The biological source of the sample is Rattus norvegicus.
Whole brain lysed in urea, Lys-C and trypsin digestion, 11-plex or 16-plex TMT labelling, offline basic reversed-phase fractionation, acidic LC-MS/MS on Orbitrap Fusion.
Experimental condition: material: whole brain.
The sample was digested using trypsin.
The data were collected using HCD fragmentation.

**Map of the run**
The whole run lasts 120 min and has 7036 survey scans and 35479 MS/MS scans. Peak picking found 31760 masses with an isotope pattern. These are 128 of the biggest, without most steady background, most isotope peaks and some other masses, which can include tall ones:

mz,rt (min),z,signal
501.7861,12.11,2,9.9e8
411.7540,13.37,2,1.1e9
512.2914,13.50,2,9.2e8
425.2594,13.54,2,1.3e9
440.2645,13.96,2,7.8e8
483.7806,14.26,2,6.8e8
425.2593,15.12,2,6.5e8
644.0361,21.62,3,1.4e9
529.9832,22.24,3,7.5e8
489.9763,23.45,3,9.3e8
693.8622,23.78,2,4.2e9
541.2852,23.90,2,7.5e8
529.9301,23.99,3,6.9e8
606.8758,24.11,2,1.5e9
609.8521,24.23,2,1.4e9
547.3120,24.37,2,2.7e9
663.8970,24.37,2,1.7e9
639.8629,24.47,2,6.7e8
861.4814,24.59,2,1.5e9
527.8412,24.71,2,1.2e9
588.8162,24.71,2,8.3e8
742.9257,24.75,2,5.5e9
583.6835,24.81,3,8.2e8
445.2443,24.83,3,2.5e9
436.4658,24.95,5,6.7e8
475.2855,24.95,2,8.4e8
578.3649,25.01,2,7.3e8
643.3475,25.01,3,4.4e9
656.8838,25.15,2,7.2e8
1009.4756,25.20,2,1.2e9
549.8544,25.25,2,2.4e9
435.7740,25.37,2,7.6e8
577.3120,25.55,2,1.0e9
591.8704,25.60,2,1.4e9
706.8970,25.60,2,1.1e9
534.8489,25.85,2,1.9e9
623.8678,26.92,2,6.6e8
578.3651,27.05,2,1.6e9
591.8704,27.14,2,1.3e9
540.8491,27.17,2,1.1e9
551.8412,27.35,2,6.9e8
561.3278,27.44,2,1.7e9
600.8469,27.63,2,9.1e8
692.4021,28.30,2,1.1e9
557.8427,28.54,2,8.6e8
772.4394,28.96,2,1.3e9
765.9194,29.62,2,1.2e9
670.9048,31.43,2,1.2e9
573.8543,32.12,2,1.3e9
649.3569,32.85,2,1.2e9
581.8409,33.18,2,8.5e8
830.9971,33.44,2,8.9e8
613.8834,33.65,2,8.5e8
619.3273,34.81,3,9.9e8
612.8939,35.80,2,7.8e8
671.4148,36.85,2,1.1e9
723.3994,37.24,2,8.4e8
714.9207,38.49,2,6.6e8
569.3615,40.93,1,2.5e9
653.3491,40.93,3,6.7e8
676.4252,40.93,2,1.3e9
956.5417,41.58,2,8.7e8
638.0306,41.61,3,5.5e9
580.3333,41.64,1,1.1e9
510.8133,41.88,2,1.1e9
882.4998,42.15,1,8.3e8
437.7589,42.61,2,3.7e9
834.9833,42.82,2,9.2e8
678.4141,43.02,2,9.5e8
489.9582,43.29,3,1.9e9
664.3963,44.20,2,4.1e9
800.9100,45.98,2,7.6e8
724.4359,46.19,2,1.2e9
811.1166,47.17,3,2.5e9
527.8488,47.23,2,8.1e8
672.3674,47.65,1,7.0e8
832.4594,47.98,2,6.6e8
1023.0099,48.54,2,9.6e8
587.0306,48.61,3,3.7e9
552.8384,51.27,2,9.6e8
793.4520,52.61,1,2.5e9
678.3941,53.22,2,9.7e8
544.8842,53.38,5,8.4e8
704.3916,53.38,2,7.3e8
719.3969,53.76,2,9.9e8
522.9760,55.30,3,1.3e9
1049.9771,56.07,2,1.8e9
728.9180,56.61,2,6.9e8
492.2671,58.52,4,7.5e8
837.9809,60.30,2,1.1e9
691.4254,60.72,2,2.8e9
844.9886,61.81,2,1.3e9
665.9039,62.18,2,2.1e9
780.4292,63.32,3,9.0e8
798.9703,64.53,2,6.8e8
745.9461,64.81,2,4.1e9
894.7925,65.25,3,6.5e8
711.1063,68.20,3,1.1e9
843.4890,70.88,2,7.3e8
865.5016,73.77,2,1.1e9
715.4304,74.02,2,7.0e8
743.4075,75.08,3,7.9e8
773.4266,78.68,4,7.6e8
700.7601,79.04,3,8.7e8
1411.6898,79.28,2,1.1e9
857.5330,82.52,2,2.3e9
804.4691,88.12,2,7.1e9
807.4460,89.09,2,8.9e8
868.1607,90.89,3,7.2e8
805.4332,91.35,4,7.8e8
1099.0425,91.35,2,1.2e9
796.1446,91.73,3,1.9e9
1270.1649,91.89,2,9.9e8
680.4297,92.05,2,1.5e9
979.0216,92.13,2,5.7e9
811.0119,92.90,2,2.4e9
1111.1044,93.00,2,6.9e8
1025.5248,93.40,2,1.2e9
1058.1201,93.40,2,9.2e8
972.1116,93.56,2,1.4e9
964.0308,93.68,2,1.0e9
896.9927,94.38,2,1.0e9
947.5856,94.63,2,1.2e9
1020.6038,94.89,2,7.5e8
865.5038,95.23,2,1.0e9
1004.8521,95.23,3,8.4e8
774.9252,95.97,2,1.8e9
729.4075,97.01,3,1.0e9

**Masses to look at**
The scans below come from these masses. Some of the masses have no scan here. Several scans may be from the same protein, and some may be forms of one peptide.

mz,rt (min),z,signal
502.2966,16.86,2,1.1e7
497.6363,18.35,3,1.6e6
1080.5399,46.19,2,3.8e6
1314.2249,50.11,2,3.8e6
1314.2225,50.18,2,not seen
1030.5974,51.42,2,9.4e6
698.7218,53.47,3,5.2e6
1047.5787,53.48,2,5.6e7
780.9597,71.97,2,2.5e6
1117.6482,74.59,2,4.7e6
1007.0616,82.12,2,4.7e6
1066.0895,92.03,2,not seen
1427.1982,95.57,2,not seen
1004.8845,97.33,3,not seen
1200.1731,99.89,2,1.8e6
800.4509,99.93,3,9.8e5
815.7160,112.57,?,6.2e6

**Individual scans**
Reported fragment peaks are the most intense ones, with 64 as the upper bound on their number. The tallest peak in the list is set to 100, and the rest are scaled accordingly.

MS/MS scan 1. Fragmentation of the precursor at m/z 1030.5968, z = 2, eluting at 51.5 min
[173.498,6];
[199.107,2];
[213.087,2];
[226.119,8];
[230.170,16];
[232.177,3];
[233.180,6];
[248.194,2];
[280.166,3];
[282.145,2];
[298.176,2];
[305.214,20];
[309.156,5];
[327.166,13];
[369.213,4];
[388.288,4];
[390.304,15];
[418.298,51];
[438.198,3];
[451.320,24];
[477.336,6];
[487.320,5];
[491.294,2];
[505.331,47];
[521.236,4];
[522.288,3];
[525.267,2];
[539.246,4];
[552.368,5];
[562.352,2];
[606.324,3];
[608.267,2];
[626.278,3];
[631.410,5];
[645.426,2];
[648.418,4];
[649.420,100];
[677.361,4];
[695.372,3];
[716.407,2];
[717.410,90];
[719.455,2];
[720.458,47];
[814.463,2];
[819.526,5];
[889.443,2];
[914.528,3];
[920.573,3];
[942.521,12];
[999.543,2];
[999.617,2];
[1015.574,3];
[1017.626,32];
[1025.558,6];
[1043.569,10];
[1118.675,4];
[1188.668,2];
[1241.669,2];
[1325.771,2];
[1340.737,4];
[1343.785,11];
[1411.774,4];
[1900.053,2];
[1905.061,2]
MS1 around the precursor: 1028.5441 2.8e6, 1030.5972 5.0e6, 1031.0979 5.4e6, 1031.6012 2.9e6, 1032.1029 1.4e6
What it could be:
1. [TMTpro]-LSPDPQTPTVAPTK[TMTpro]	99%
Source protein: Microtubule-associated serine/threonine-protein kinase 1 (Mast1, Q810W7)
Peak labels: 199.107 int. TP | 213.087 int. PD | 226.119 int. PQ | 280.166 int. PTV-H2O | 298.176 int. PTV | 305.214 cleaved tag | 309.156 int. PQT-H2O | 327.166 int. PQT | 369.213 int. PTVA | 390.304 a1 | 418.298 b1 | 438.198 int. PDPQ | 451.320 y1 | 477.336 a2 | 487.320 b2-H2O | 505.331 b2 | 525.267 int. PQTPT | 539.246 int. PDPQT | 552.368 y2 | 631.410 y3-H2O | 649.420 y3 | 717.410 b4 | 720.458 y4 | 814.463 b5 | 819.526 y5 | 914.528 a6 | 920.573 y6 | 942.521 b6 | 999.617 y7-H2O | 1015.574 a7 | 1017.626 y7 | 1025.558 b7-H2O | 1043.569 b7 | 1118.675 y8 | 1241.669 b9 | 1325.771 y10-H2O | 1340.737 b10 | 1343.785 y10 | 1411.774 b11

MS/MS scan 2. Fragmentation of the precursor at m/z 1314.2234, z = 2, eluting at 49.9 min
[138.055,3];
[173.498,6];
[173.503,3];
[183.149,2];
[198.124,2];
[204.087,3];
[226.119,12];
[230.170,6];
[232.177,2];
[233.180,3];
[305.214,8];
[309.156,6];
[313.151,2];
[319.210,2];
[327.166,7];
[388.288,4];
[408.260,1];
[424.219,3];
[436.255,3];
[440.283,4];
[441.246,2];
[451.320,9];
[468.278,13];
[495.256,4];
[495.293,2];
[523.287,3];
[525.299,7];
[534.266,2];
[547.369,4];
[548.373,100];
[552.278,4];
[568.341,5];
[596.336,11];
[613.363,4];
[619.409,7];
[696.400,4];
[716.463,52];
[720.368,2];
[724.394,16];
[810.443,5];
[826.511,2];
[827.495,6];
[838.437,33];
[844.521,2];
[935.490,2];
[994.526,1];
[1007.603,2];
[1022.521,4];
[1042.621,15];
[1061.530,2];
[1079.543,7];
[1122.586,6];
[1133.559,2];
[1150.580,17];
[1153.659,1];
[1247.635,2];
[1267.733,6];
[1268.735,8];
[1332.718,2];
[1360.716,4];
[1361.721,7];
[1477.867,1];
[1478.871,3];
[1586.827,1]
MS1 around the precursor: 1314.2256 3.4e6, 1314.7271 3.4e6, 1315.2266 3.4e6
What it could be:
1. [TMTpro]-YGAQNPSGAPLPQPTQPAPK[TMTpro]	99%
Source protein: Ubiquitin-conjugating enzyme E2, J1 (Ube2j1, A0A8I6A9S4)
Peak labels: 198.124 int. PQ-CO | 226.119 int. PQ | 305.214 cleaved tag | 309.156 int. QPT-H2O | 313.151 int. PSGA | 327.166 int. QPT | 424.219 int. PQPT | 436.255 int. PLPQ | 440.283 a1 | 451.320 y1 | 468.278 b1 | 495.256 int. PTQPA | 523.287 int. PSGAPL | 525.299 b2 | 548.373 y2 | 552.278 int. PQPTQ | 568.341 a3 | 596.336 b3 | 619.409 y3 | 696.400 a4 | 716.463 y4 | 724.394 b4 | 810.443 a5 | 827.495 y5-NH3 | 838.437 b5 | 844.521 y5 | 935.490 b6 | 994.526 a7 | 1022.521 b7 | 1042.621 y7 | 1061.530 b8-H2O | 1079.543 b8 | 1122.586 a9 | 1133.559 b9-NH3 | 1150.580 b9 | 1153.659 y8-NH3 | 1247.635 b10 | 1267.733 y9 | 1268.735 y9 M+1 | 1332.718 a11 | 1360.716 b11 | 1477.867 y11

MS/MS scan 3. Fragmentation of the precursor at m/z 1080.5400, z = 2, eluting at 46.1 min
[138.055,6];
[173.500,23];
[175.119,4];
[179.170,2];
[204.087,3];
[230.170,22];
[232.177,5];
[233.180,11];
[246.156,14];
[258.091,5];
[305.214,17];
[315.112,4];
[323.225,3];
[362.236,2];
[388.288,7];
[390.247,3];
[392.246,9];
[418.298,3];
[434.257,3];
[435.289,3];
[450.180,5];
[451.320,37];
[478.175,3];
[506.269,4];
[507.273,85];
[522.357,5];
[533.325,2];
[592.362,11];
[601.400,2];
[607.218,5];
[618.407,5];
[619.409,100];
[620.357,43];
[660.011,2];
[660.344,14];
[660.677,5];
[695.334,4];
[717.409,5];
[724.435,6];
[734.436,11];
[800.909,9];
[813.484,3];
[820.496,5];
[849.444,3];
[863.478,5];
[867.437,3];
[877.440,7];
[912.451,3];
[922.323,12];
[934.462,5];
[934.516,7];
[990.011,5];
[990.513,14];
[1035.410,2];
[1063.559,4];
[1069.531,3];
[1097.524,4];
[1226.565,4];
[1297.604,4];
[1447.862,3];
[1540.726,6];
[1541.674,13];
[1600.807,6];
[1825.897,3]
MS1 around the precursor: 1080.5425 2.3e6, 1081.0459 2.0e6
What it could be:
1. [TMTpro]-SDLPC[Carbamidomethyl]GYEAEDPAK[TMTpro]	99%
Source protein: Kinesin heavy chain isoform 5A (Kif5a, Q6QLM7)
Peak labels: 258.091 int. PC[Carbamidomethyl] | 305.214 cleaved tag | 315.112 int. PC[Carbamidomethyl]G | 392.246 b1 | 451.320 y1 | 478.175 int. PC[Carbamidomethyl]GY | 507.273 b2 | 522.357 y2 | 592.362 a3 | 601.400 y3-H2O | 607.218 int. PC[Carbamidomethyl]GYE | 619.409 y3 | 620.357 b3 | 717.409 b4 | 734.436 y4 | 849.444 a5 | 863.478 y5 | 877.440 b5 | 934.462 b6 | 934.516 y6 | 1063.559 y7 | 1069.531 a7 | 1097.524 b7 | 1226.565 b8 | 1297.604 b9 | 1540.726 y11 | 1541.674 b11

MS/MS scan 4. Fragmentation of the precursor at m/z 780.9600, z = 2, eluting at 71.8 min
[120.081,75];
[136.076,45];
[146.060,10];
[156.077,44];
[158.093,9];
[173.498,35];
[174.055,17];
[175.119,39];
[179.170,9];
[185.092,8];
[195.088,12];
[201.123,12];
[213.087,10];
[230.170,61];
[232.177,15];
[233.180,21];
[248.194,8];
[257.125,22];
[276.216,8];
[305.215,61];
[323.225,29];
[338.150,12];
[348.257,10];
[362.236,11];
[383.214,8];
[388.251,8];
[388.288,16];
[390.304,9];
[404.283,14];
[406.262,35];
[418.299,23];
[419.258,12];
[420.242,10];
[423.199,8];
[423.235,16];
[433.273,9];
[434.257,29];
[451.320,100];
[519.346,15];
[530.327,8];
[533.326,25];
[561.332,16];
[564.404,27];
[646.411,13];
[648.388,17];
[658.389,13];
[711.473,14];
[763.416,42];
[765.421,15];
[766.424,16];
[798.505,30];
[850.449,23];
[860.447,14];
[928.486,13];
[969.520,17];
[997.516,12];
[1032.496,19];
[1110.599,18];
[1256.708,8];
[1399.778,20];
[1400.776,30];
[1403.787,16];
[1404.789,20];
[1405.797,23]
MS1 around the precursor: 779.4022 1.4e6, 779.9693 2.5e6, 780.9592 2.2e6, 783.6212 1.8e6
What it could be:
1. [TMTpro]-TLEDSFLK[TMTpro]	99%
Source protein: Zinc fingers and homeoboxes protein 2 (Zhx2, Q80VX4)
Peak labels: 120.081 immonium F | 305.215 cleaved tag | 406.262 b1 | 451.320 y1 | 519.346 b2 | 564.404 y2 | 648.388 b3 | 711.473 y3 | 763.416 b4 | 798.505 y4 | 850.449 b5 | 969.520 a6 | 997.516 b6 | 1110.599 b7

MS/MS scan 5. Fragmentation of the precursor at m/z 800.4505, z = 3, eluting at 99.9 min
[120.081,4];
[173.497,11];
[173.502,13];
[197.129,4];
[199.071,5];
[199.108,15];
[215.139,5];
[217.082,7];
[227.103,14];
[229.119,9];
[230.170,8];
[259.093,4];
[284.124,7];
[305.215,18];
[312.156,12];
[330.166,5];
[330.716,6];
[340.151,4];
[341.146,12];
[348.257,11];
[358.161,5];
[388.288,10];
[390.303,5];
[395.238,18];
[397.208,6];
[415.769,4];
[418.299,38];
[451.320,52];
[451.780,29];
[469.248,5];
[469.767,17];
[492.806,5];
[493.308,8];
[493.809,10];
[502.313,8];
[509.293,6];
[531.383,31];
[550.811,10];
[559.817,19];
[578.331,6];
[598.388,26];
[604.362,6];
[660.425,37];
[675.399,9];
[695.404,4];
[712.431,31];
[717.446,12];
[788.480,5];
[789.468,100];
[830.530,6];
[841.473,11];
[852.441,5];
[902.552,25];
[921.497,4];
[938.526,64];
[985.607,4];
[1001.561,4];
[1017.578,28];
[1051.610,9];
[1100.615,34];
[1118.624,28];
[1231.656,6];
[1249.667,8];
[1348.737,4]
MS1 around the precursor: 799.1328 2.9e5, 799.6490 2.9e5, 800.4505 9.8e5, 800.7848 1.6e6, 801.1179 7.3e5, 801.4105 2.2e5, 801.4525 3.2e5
What it could be:
1. [TMTpro]-ILEEIDTMVLPENFK[TMTpro]	99%
Source protein: BAG family molecular chaperone regulator 1 (Bag1, B0K019)
Peak labels: 120.081 immonium F | 199.071 int. DT-H2O | 199.108 int. PE-CO | 217.082 int. DT | 227.103 int. PE | 229.119 int. ID | 259.093 int. EE | 305.215 cleaved tag | 312.156 int. IDT-H2O | 330.166 int. IDT | 340.151 int. EID-H2O | 341.146 int. PEN | 358.161 int. EID | 390.303 a1 | 418.299 b1 | 451.320 y1 | 469.767 y5²⁺ | 531.383 b2 | 598.388 y2 | 660.425 b3 | 695.404 y3-NH3 | 712.431 y3 | 789.468 b4 | 841.473 y4 | 902.552 b5 | 921.497 y5-NH3 | 938.526 y5 | 1017.578 b6 | 1051.610 y6 | 1100.615 b7-H2O | 1118.624 b7 | 1231.656 b8-H2O | 1249.667 b8 | 1348.737 b9

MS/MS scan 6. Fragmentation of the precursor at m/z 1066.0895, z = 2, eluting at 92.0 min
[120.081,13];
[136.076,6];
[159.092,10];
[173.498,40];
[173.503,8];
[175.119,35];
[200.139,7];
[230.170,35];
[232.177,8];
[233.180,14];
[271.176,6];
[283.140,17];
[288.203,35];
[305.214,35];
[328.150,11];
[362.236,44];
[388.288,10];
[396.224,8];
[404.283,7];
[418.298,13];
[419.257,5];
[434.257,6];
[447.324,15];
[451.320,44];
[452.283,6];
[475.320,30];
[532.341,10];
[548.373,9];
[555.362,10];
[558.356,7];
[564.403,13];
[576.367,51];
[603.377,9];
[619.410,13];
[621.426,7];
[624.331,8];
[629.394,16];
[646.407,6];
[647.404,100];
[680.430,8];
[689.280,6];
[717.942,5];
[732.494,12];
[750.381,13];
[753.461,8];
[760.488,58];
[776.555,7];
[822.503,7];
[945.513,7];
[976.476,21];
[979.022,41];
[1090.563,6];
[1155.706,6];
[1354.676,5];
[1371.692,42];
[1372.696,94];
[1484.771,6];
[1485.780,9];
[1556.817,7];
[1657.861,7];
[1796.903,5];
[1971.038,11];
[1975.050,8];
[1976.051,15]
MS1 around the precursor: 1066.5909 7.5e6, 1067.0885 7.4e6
What it could be:
1. [TMTpro]-GLTAIPANLPETMTEIR	99%
Source protein: Slit homolog 1 protein (Slit1, O88279)
Peak labels: 175.119 y1 | 271.176 y2-NH3 | 283.140 int. PAN | 288.203 y2 | 305.214 cleaved tag | 328.150 int. PET | 362.236 b1 | 396.224 int. IPAN | 447.324 a2 | 475.320 b2 | 548.373 a3 | 558.356 b3-H2O | 576.367 b3 | 619.410 a4 | 629.394 b4-H2O | 647.404 b4 | 689.280 int. PETMTE | 732.494 a5 | 750.381 y6 | 760.488 b5 | 976.476 y8 | 1155.706 b9 | 1354.676 y12-NH3 | 1371.692 y12 | 1484.771 y13 | 1485.780 y13 M+1

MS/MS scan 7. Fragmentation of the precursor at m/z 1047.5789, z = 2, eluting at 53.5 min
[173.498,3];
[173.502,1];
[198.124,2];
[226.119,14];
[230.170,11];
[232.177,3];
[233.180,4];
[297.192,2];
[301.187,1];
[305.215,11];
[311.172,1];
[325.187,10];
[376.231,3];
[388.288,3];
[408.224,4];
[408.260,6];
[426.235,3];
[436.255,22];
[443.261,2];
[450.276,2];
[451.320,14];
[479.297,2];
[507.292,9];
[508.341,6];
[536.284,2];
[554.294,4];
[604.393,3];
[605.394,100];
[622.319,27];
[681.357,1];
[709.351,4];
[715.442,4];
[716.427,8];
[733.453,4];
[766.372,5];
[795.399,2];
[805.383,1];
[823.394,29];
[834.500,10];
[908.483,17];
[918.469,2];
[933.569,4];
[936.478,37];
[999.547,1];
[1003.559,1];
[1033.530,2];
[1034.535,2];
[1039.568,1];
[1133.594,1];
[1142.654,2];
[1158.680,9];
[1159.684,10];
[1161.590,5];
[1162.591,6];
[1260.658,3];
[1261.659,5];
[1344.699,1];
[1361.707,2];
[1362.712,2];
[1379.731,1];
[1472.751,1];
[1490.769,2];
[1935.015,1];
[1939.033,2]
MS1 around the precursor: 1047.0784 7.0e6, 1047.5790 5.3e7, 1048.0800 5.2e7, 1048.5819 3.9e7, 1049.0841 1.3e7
What it could be:
1. [TMTpro]-MADSGGLPQVTQPGK[TMTpro]	99%
Source protein: Protein NDRG4 (Ndrg4, Q9Z2L9)
Peak labels: 198.124 int. PQ-CO | 226.119 int. PQ | 305.215 cleaved tag | 325.187 int. PQV | 408.260 a1 | 426.235 int. PQVT | 436.255 b1 | 451.320 y1 | 479.297 a2 | 507.292 b2 | 508.341 y2 | 554.294 int. PQVTQ | 605.394 y3 | 622.319 b3 | 681.357 a4 | 709.351 b4 | 715.442 y4-H2O | 716.427 y4-NH3 | 733.453 y4 | 766.372 b5 | 795.399 a6 | 805.383 b6-H2O | 823.394 b6 | 834.500 y5 | 908.483 a7 | 918.469 b7-H2O | 933.569 y6 | 936.478 b7 | 1033.530 b8 | 1034.535 b8 M+1 | 1133.594 a9 | 1158.680 y8 | 1159.684 y8 M+1 | 1161.590 b9 | 1162.591 b9 M+1 | 1260.658 b10 | 1361.707 b11 | 1362.712 b11 M+1 | 1472.751 b12-NH3

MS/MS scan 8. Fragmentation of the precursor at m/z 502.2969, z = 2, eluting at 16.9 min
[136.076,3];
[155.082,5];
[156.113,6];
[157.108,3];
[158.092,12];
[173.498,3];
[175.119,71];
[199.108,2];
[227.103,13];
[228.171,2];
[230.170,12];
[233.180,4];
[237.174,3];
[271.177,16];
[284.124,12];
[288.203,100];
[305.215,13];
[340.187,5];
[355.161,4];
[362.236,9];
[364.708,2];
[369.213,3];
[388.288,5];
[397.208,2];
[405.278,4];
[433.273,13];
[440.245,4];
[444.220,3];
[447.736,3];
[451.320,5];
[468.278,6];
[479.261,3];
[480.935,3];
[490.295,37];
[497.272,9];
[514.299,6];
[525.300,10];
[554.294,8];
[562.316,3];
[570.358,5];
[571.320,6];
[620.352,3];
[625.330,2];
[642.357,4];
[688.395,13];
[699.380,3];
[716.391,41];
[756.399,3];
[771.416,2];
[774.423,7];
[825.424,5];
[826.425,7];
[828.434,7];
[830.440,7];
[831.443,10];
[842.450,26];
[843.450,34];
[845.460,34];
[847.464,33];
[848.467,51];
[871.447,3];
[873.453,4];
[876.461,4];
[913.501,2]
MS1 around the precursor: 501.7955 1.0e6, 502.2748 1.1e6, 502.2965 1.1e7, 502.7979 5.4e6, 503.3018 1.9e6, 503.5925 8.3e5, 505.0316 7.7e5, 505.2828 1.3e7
What it could be:
1. [TMTpro]-GAGPEIR	98%
Source protein: a variant or close relative of Fam49b protein (Cyrib, B2GUZ9)
Peak labels: 155.082 int. GP | 157.108 y1-H2O | 158.092 y1-NH3 | 175.119 y1 | 199.108 int. PE-CO | 227.103 int. PE | 271.177 y2-NH3 | 284.124 int. GPE | 288.203 y2 | 305.215 cleaved tag | 340.187 int. PEI | 355.161 int. AGPE | 362.236 b1 | 397.208 int. GPEI | 405.278 a2 | 433.273 b2 | 490.295 b3 | 497.272 y4-NH3 | 514.299 y4 | 554.294 y5-NH3 | 571.320 y5 | 625.330 y6-NH3 | 642.357 y6 | 688.395 a5 | 716.391 b5

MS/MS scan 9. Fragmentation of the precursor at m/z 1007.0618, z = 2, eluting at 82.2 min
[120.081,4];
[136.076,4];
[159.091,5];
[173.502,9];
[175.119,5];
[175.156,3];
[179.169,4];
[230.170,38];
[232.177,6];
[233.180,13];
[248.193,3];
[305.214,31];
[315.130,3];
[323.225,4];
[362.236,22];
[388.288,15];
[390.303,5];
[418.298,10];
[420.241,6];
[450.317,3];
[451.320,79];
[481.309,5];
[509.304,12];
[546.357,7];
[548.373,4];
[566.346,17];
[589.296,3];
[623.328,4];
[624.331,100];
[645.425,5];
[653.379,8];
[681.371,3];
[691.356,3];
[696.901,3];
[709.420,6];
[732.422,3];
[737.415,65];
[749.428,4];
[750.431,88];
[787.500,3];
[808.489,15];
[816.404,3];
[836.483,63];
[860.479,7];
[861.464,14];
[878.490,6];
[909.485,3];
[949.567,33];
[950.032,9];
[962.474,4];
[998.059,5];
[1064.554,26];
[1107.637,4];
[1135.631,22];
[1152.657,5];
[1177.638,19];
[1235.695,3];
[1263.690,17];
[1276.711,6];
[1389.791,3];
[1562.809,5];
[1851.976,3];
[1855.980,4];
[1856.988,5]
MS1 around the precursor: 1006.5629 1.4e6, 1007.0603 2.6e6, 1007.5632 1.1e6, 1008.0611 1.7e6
What it could be:
1. [TMTpro]-GFDLVLGEQPSDK[TMTpro]	99%
Source protein: RCG46046 (Astn1, A6ID38)
Peak labels: 120.081 immonium F | 305.214 cleaved tag | 315.130 int. GEQ | 362.236 b1 | 451.320 y1 | 481.309 a2 | 509.304 b2 | 566.346 y2 | 624.331 b3 | 653.379 y3 | 709.420 a4 | 732.422 y4-H2O | 737.415 b4 | 750.431 y4 | 808.489 a5 | 836.483 b5 | 860.479 y5-H2O | 861.464 y5-NH3 | 878.490 y5 | 949.567 b6 | 998.059 parent-H2O²⁺ | 1064.554 y7 | 1107.637 a8 | 1135.631 b8 | 1177.638 y8 | 1235.695 a9 | 1263.690 b9 | 1276.711 y9 | 1389.791 y10 | 1562.809 b12

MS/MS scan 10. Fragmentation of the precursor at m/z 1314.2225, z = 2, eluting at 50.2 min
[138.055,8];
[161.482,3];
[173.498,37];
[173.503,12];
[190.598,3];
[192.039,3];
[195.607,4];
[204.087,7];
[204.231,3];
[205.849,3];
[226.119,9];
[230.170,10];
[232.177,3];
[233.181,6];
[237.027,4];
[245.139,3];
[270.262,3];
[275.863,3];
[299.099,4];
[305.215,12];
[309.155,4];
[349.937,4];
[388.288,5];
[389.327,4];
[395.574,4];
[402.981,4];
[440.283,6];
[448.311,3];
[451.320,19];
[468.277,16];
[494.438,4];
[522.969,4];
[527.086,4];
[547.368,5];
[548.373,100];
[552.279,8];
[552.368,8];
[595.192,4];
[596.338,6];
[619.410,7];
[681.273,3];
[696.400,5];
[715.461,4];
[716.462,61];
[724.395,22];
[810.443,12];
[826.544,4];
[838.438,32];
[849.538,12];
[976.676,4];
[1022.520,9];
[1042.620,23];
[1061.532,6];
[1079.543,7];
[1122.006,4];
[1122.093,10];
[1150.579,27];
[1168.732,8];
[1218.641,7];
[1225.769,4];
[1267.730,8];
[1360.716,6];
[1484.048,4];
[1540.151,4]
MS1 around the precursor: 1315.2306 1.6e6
The same precursor as scan 2 and at about the same time. Shared peaks include that scan's b9, b11, y1, y2, y3, y4, y7 and y9.
What it could be:
1. [TMTpro]-YGAQNPSGAPLPQPTQPAPK[TMTpro]	99%
Source protein: Ubiquitin-conjugating enzyme E2, J1 (Ube2j1, A0A8I6A9S4)
Peak labels: 226.119 int. PQ | 305.215 cleaved tag | 440.283 a1 | 451.320 y1 | 468.277 b1 | 548.373 y2 | 552.279 int. PQPTQ | 596.338 b3 | 619.410 y3 | 696.400 a4 | 716.462 y4 | 724.395 b4 | 810.443 a5 | 838.438 b5 | 1022.520 b7 | 1042.620 y7 | 1061.532 b8-H2O | 1079.543 b8 | 1150.579 b9 | 1267.730 y9 | 1360.716 b11

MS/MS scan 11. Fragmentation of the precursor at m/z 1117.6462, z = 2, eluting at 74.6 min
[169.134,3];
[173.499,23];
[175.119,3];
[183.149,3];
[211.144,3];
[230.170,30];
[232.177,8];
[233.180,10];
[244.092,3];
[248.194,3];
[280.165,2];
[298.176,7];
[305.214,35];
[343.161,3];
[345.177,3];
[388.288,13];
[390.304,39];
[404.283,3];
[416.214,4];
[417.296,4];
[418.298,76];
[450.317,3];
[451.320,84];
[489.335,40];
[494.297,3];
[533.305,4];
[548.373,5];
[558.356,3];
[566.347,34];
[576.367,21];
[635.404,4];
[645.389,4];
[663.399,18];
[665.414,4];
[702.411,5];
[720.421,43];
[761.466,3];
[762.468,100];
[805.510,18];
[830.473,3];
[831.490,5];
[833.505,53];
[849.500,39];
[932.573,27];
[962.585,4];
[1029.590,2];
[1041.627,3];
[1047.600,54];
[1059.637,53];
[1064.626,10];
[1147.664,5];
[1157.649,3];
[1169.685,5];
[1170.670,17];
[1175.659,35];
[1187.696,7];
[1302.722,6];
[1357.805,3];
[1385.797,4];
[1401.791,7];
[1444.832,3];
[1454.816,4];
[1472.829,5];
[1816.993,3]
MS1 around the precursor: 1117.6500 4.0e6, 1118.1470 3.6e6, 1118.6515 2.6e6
What it could be:
1. [TMTpro]-IASSGIVDQPLSPVDK[TMTpro]	99%
Source protein: Protein O-mannosyl-transferase TMTC3 (Tmtc3, A6IG92)
Peak labels: 183.149 int. PL-CO | 211.144 int. PL | 244.092 int. DQ | 280.165 int. PLS-H2O | 298.176 int. PLS | 305.214 cleaved tag | 343.161 int. VDQ | 345.177 int. SSGI | 390.304 a1 | 418.298 b1 | 451.320 y1 | 489.335 b2 | 494.297 int. PLSPV | 548.373 a3 | 558.356 b3-H2O | 566.347 y2 | 576.367 b3 | 635.404 a4 | 645.389 b4-H2O | 663.399 b4 | 665.414 y3 | 702.411 b5-H2O | 720.421 b5 | 762.468 y4 | 805.510 a6 | 831.490 y5-H2O | 833.505 b6 | 849.500 y5 | 932.573 b7 | 962.585 y6 | 1029.590 b8-H2O | 1041.627 y7-H2O | 1047.600 b8 | 1059.637 y7 | 1147.664 a9 | 1157.649 b9-H2O | 1169.685 y8-H2O | 1170.670 y8-NH3 | 1175.659 b9 | 1187.696 y8 | 1302.722 y9 | 1357.805 a11 | 1385.797 b11 | 1401.791 y10 | 1444.832 a12 | 1454.816 b12-H2O | 1472.829 b12 | 1816.993 y15

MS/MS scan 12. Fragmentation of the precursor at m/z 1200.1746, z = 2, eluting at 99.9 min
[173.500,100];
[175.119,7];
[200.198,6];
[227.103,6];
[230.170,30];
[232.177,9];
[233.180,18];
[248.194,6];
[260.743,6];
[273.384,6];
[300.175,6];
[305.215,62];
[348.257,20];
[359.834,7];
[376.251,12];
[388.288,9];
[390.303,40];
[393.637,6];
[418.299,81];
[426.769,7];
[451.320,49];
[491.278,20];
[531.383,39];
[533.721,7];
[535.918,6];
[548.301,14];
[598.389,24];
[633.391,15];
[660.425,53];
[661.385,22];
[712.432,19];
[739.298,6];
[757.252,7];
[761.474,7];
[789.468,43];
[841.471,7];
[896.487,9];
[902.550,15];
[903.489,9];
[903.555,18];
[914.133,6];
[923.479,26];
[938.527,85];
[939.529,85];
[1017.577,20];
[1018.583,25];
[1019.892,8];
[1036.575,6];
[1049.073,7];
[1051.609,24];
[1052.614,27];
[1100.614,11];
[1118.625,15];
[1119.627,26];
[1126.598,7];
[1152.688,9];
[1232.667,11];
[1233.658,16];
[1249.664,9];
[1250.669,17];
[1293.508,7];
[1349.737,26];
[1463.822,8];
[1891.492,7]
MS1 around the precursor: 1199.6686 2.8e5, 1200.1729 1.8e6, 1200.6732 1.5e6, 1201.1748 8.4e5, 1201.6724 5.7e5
Same neutral mass as scan 5, at another charge and at about the same time. The peaks in common include scan 5's b7, b8, y1, y2, y3, y4, y5 and y6.
What it could be:
1. [TMTpro]-ILEEIDTMVLPENFK[TMTpro]	99%
Source protein: BAG family molecular chaperone regulator 1 (Bag1, B0K019)
Peak labels: 227.103 int. PE | 305.215 cleaved tag | 390.303 a1 | 418.299 b1 | 451.320 y1 | 531.383 b2 | 598.389 y2 | 660.425 b3 | 712.432 y3 | 761.474 a4 | 789.468 b4 | 841.471 y4 | 902.550 b5 | 938.527 y5 | 939.529 y5 M+1 | 1017.577 b6 | 1018.583 b6 M+1 | 1051.609 y6 | 1052.614 y6 M+1 | 1100.614 b7-H2O | 1118.625 b7 | 1249.664 b8

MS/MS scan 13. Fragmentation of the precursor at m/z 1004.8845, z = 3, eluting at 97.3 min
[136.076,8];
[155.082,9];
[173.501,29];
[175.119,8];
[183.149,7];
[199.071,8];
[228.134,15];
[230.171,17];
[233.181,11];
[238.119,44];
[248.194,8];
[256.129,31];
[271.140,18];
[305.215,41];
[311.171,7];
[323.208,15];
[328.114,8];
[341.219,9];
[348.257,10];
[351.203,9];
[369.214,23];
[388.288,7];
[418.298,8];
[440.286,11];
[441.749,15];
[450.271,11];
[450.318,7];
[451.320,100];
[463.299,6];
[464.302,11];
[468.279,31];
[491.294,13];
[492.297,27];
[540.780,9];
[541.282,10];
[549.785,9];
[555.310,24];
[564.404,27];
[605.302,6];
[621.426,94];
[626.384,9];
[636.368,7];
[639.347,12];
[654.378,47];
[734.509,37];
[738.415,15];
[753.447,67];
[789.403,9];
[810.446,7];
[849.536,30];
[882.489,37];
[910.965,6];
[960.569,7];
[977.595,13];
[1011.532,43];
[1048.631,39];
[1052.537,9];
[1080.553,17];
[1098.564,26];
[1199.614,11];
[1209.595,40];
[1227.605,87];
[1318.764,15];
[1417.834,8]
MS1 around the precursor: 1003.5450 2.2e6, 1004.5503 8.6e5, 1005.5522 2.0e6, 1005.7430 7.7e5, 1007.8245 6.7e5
What it could be:
1. [TMTpro]-YSVVEESEPGTLVGNVAQDLGLK[TMTpro]	99%
Source protein: Protocadherin gamma-C5 (Pcdhgc5, C6JUM5)
Peak labels: 136.076 immonium Y | 155.082 int. PG | 238.119 int. PGT-H2O | 256.129 int. PGT | 271.140 int. VGN | 305.215 cleaved tag | 369.214 int. PGTL | 440.286 a1 | 451.320 y1 | 468.279 b1 | 555.310 b2 | 564.404 y2 | 621.426 y3 | 626.384 a3 | 636.368 b3-H2O | 654.378 b3 | 734.509 y4 | 753.447 b4 | 849.536 y5 | 882.489 b5 | 960.569 y6-NH3 | 977.595 y6 | 1011.532 b6 | 1048.631 y7 | 1080.553 b7-H2O | 1098.564 b7 | 1199.614 a8 | 1209.595 b8-H2O | 1227.605 b8 | 1318.764 y10 | 1417.834 y11

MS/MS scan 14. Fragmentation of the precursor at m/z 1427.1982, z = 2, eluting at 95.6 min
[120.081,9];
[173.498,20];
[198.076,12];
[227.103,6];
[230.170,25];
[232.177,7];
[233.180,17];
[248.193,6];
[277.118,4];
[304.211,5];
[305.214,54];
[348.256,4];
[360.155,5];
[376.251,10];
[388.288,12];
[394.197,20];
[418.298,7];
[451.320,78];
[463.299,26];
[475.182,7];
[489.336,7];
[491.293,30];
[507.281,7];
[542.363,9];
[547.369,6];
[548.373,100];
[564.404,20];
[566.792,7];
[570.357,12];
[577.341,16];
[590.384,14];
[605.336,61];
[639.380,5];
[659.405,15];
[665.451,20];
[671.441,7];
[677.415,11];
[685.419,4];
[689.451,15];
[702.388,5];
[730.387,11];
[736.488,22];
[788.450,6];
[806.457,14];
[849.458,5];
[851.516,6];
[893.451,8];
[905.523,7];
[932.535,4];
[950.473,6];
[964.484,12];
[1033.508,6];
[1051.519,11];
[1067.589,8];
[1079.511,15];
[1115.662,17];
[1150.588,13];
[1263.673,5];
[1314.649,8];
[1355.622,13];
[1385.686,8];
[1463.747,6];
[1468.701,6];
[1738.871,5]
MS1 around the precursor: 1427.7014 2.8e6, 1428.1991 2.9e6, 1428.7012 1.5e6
What it could be:
1. [TMTpro]-WNPFDDFEIASC[Carbamidomethyl]SEDATIK[TMTpro]	99%
Source protein: Coronin (Coro2a, A0A0G2QC56)
Peak labels: 120.081 immonium F | 277.118 int. FE | 305.214 cleaved tag | 360.155 int. PFD | 451.320 y1 | 463.299 a1 | 475.182 int. PFDD | 491.293 b1 | 564.404 y2 | 577.341 a2 | 605.336 b2 | 665.451 y3 | 702.388 b3 | 736.488 y4 | 849.458 b4 | 851.516 y5 | 964.484 b5 | 1051.519 a6 | 1067.589 y7 | 1079.511 b6 | 1314.649 y9 | 1355.622 b8 | 1385.686 y10 | 1468.701 b9

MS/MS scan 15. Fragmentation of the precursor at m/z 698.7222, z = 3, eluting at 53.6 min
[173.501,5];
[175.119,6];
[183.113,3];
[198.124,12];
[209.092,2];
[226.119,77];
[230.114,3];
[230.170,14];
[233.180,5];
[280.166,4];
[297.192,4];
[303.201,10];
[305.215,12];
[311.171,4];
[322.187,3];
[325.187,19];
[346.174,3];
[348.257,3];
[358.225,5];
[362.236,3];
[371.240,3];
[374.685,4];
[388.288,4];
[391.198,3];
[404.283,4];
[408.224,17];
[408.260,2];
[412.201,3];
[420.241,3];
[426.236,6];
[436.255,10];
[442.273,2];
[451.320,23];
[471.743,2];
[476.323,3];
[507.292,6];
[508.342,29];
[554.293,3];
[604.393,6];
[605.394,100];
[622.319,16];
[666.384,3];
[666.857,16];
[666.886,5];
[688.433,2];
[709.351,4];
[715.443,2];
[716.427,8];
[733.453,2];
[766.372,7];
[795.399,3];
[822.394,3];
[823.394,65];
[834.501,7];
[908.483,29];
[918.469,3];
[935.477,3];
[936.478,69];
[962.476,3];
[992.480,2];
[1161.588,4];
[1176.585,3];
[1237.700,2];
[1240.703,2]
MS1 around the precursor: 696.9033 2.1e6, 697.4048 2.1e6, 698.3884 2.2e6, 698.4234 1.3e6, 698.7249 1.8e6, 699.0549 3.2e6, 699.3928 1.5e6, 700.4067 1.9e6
The same neutral mass as scan 7, at another charge and at about the same time. The peaks in common include scan 7's b6, b7, b9, y1, y2, y3, y4 and y5.
What it could be:
1. [TMTpro]-MADSGGLPQVTQPGK[TMTpro]	99%
Source protein: Protein NDRG4 (Ndrg4, Q9Z2L9)
Peak labels: 198.124 int. PQ-CO | 226.119 int. PQ | 230.114 int. TQ | 303.201 y3²⁺ | 305.215 cleaved tag | 325.187 int. PQV | 408.260 a1 | 426.236 int. PQVT | 436.255 b1 | 451.320 y1 | 507.292 b2 | 508.342 y2 | 554.293 int. PQVTQ | 605.394 y3 | 622.319 b3 | 709.351 b4 | 715.443 y4-H2O | 716.427 y4-NH3 | 733.453 y4 | 766.372 b5 | 795.399 a6 | 823.394 b6 | 834.501 y5 | 908.483 a7 | 918.469 b7-H2O | 936.478 b7 | 1161.588 b9

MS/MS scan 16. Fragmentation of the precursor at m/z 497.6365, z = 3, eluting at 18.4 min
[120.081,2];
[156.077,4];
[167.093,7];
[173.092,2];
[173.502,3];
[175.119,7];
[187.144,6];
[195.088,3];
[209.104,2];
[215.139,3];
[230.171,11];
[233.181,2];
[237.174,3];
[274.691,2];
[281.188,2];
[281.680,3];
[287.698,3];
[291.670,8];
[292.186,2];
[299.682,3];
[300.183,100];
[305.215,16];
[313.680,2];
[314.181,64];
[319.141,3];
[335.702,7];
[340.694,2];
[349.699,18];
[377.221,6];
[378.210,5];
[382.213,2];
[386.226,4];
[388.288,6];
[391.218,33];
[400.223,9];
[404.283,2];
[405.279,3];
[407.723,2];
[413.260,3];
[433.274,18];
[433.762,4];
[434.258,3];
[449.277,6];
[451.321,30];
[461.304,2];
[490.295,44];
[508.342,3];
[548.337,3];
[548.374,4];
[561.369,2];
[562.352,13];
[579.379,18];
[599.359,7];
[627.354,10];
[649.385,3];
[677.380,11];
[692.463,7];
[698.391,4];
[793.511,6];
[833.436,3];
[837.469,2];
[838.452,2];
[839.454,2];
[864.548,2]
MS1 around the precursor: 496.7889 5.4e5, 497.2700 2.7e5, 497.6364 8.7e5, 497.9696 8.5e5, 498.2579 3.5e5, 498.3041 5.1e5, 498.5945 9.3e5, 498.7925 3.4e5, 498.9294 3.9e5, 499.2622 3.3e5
What it could be:
1. [TMTpro]-QGHATLQK[TMTpro]	99%
Source protein: BTB/POZ domain-containing protein 8 (Btbd8, D4A0X3)
Peak labels: 167.093 int. GH-CO | 173.092 int. AT | 187.144 int. TL-CO | 195.088 int. GH | 209.104 int. HA | 215.139 int. TL | 281.680 y2-NH3²⁺ | 305.215 cleaved tag | 314.181 b3²⁺ | 340.694 b4-H2O²⁺ | 349.699 b4²⁺ | 391.218 b5-H2O²⁺ | 400.223 b5²⁺ | 405.279 a1 | 433.274 b1 | 451.321 y1 | 490.295 b2 | 561.369 y2-H2O | 562.352 y2-NH3 | 579.379 y2 | 599.359 a3 | 627.354 b3 | 692.463 y3 | 698.391 b4 | 793.511 y4 | 864.548 y5

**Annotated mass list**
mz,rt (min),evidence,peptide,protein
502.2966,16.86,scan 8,[TMTpro]-GAGPEIR,a variant or close relative of Cyrib
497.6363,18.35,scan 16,[TMTpro]-QGHATLQK[TMTpro],Btbd8
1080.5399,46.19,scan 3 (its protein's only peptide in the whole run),[TMTpro]-SDLPC[Carbamidomethyl]GYEAEDPAK[TMTpro],Kif5a (rests on one peptide)
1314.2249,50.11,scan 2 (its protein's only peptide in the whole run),[TMTpro]-YGAQNPSGAPLPQPTQPAPK[TMTpro],Ube2j1 (rests on one peptide)
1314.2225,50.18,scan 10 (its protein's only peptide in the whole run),[TMTpro]-YGAQNPSGAPLPQPTQPAPK[TMTpro],Ube2j1 (rests on one peptide)
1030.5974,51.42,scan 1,[TMTpro]-LSPDPQTPTVAPTK[TMTpro],Mast1
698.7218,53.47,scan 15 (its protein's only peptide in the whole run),[TMTpro]-MADSGGLPQVTQPGK[TMTpro],Ndrg4 (rests on one peptide)
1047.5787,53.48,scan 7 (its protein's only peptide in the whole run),[TMTpro]-MADSGGLPQVTQPGK[TMTpro],Ndrg4 (rests on one peptide)
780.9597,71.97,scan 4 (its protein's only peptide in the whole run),[TMTpro]-TLEDSFLK[TMTpro],Zhx2 (rests on one peptide)
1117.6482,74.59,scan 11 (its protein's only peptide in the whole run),[TMTpro]-IASSGIVDQPLSPVDK[TMTpro],Tmtc3 (rests on one peptide)
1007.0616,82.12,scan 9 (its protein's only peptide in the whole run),[TMTpro]-GFDLVLGEQPSDK[TMTpro],Astn1 (rests on one peptide)
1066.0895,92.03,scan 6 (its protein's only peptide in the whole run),[TMTpro]-GLTAIPANLPETMTEIR,Slit1 (rests on one peptide)
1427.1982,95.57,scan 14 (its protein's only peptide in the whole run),[TMTpro]-WNPFDDFEIASC[Carbamidomethyl]SEDATIK[TMTpro],Coro2a (rests on one peptide)
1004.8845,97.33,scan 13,[TMTpro]-YSVVEESEPGTLVGNVAQDLGLK[TMTpro],Pcdhgc5
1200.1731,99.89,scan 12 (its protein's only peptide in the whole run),[TMTpro]-ILEEIDTMVLPENFK[TMTpro],Bag1 (rests on one peptide)
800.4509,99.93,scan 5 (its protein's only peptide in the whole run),[TMTpro]-ILEEIDTMVLPENFK[TMTpro],Bag1 (rests on one peptide)
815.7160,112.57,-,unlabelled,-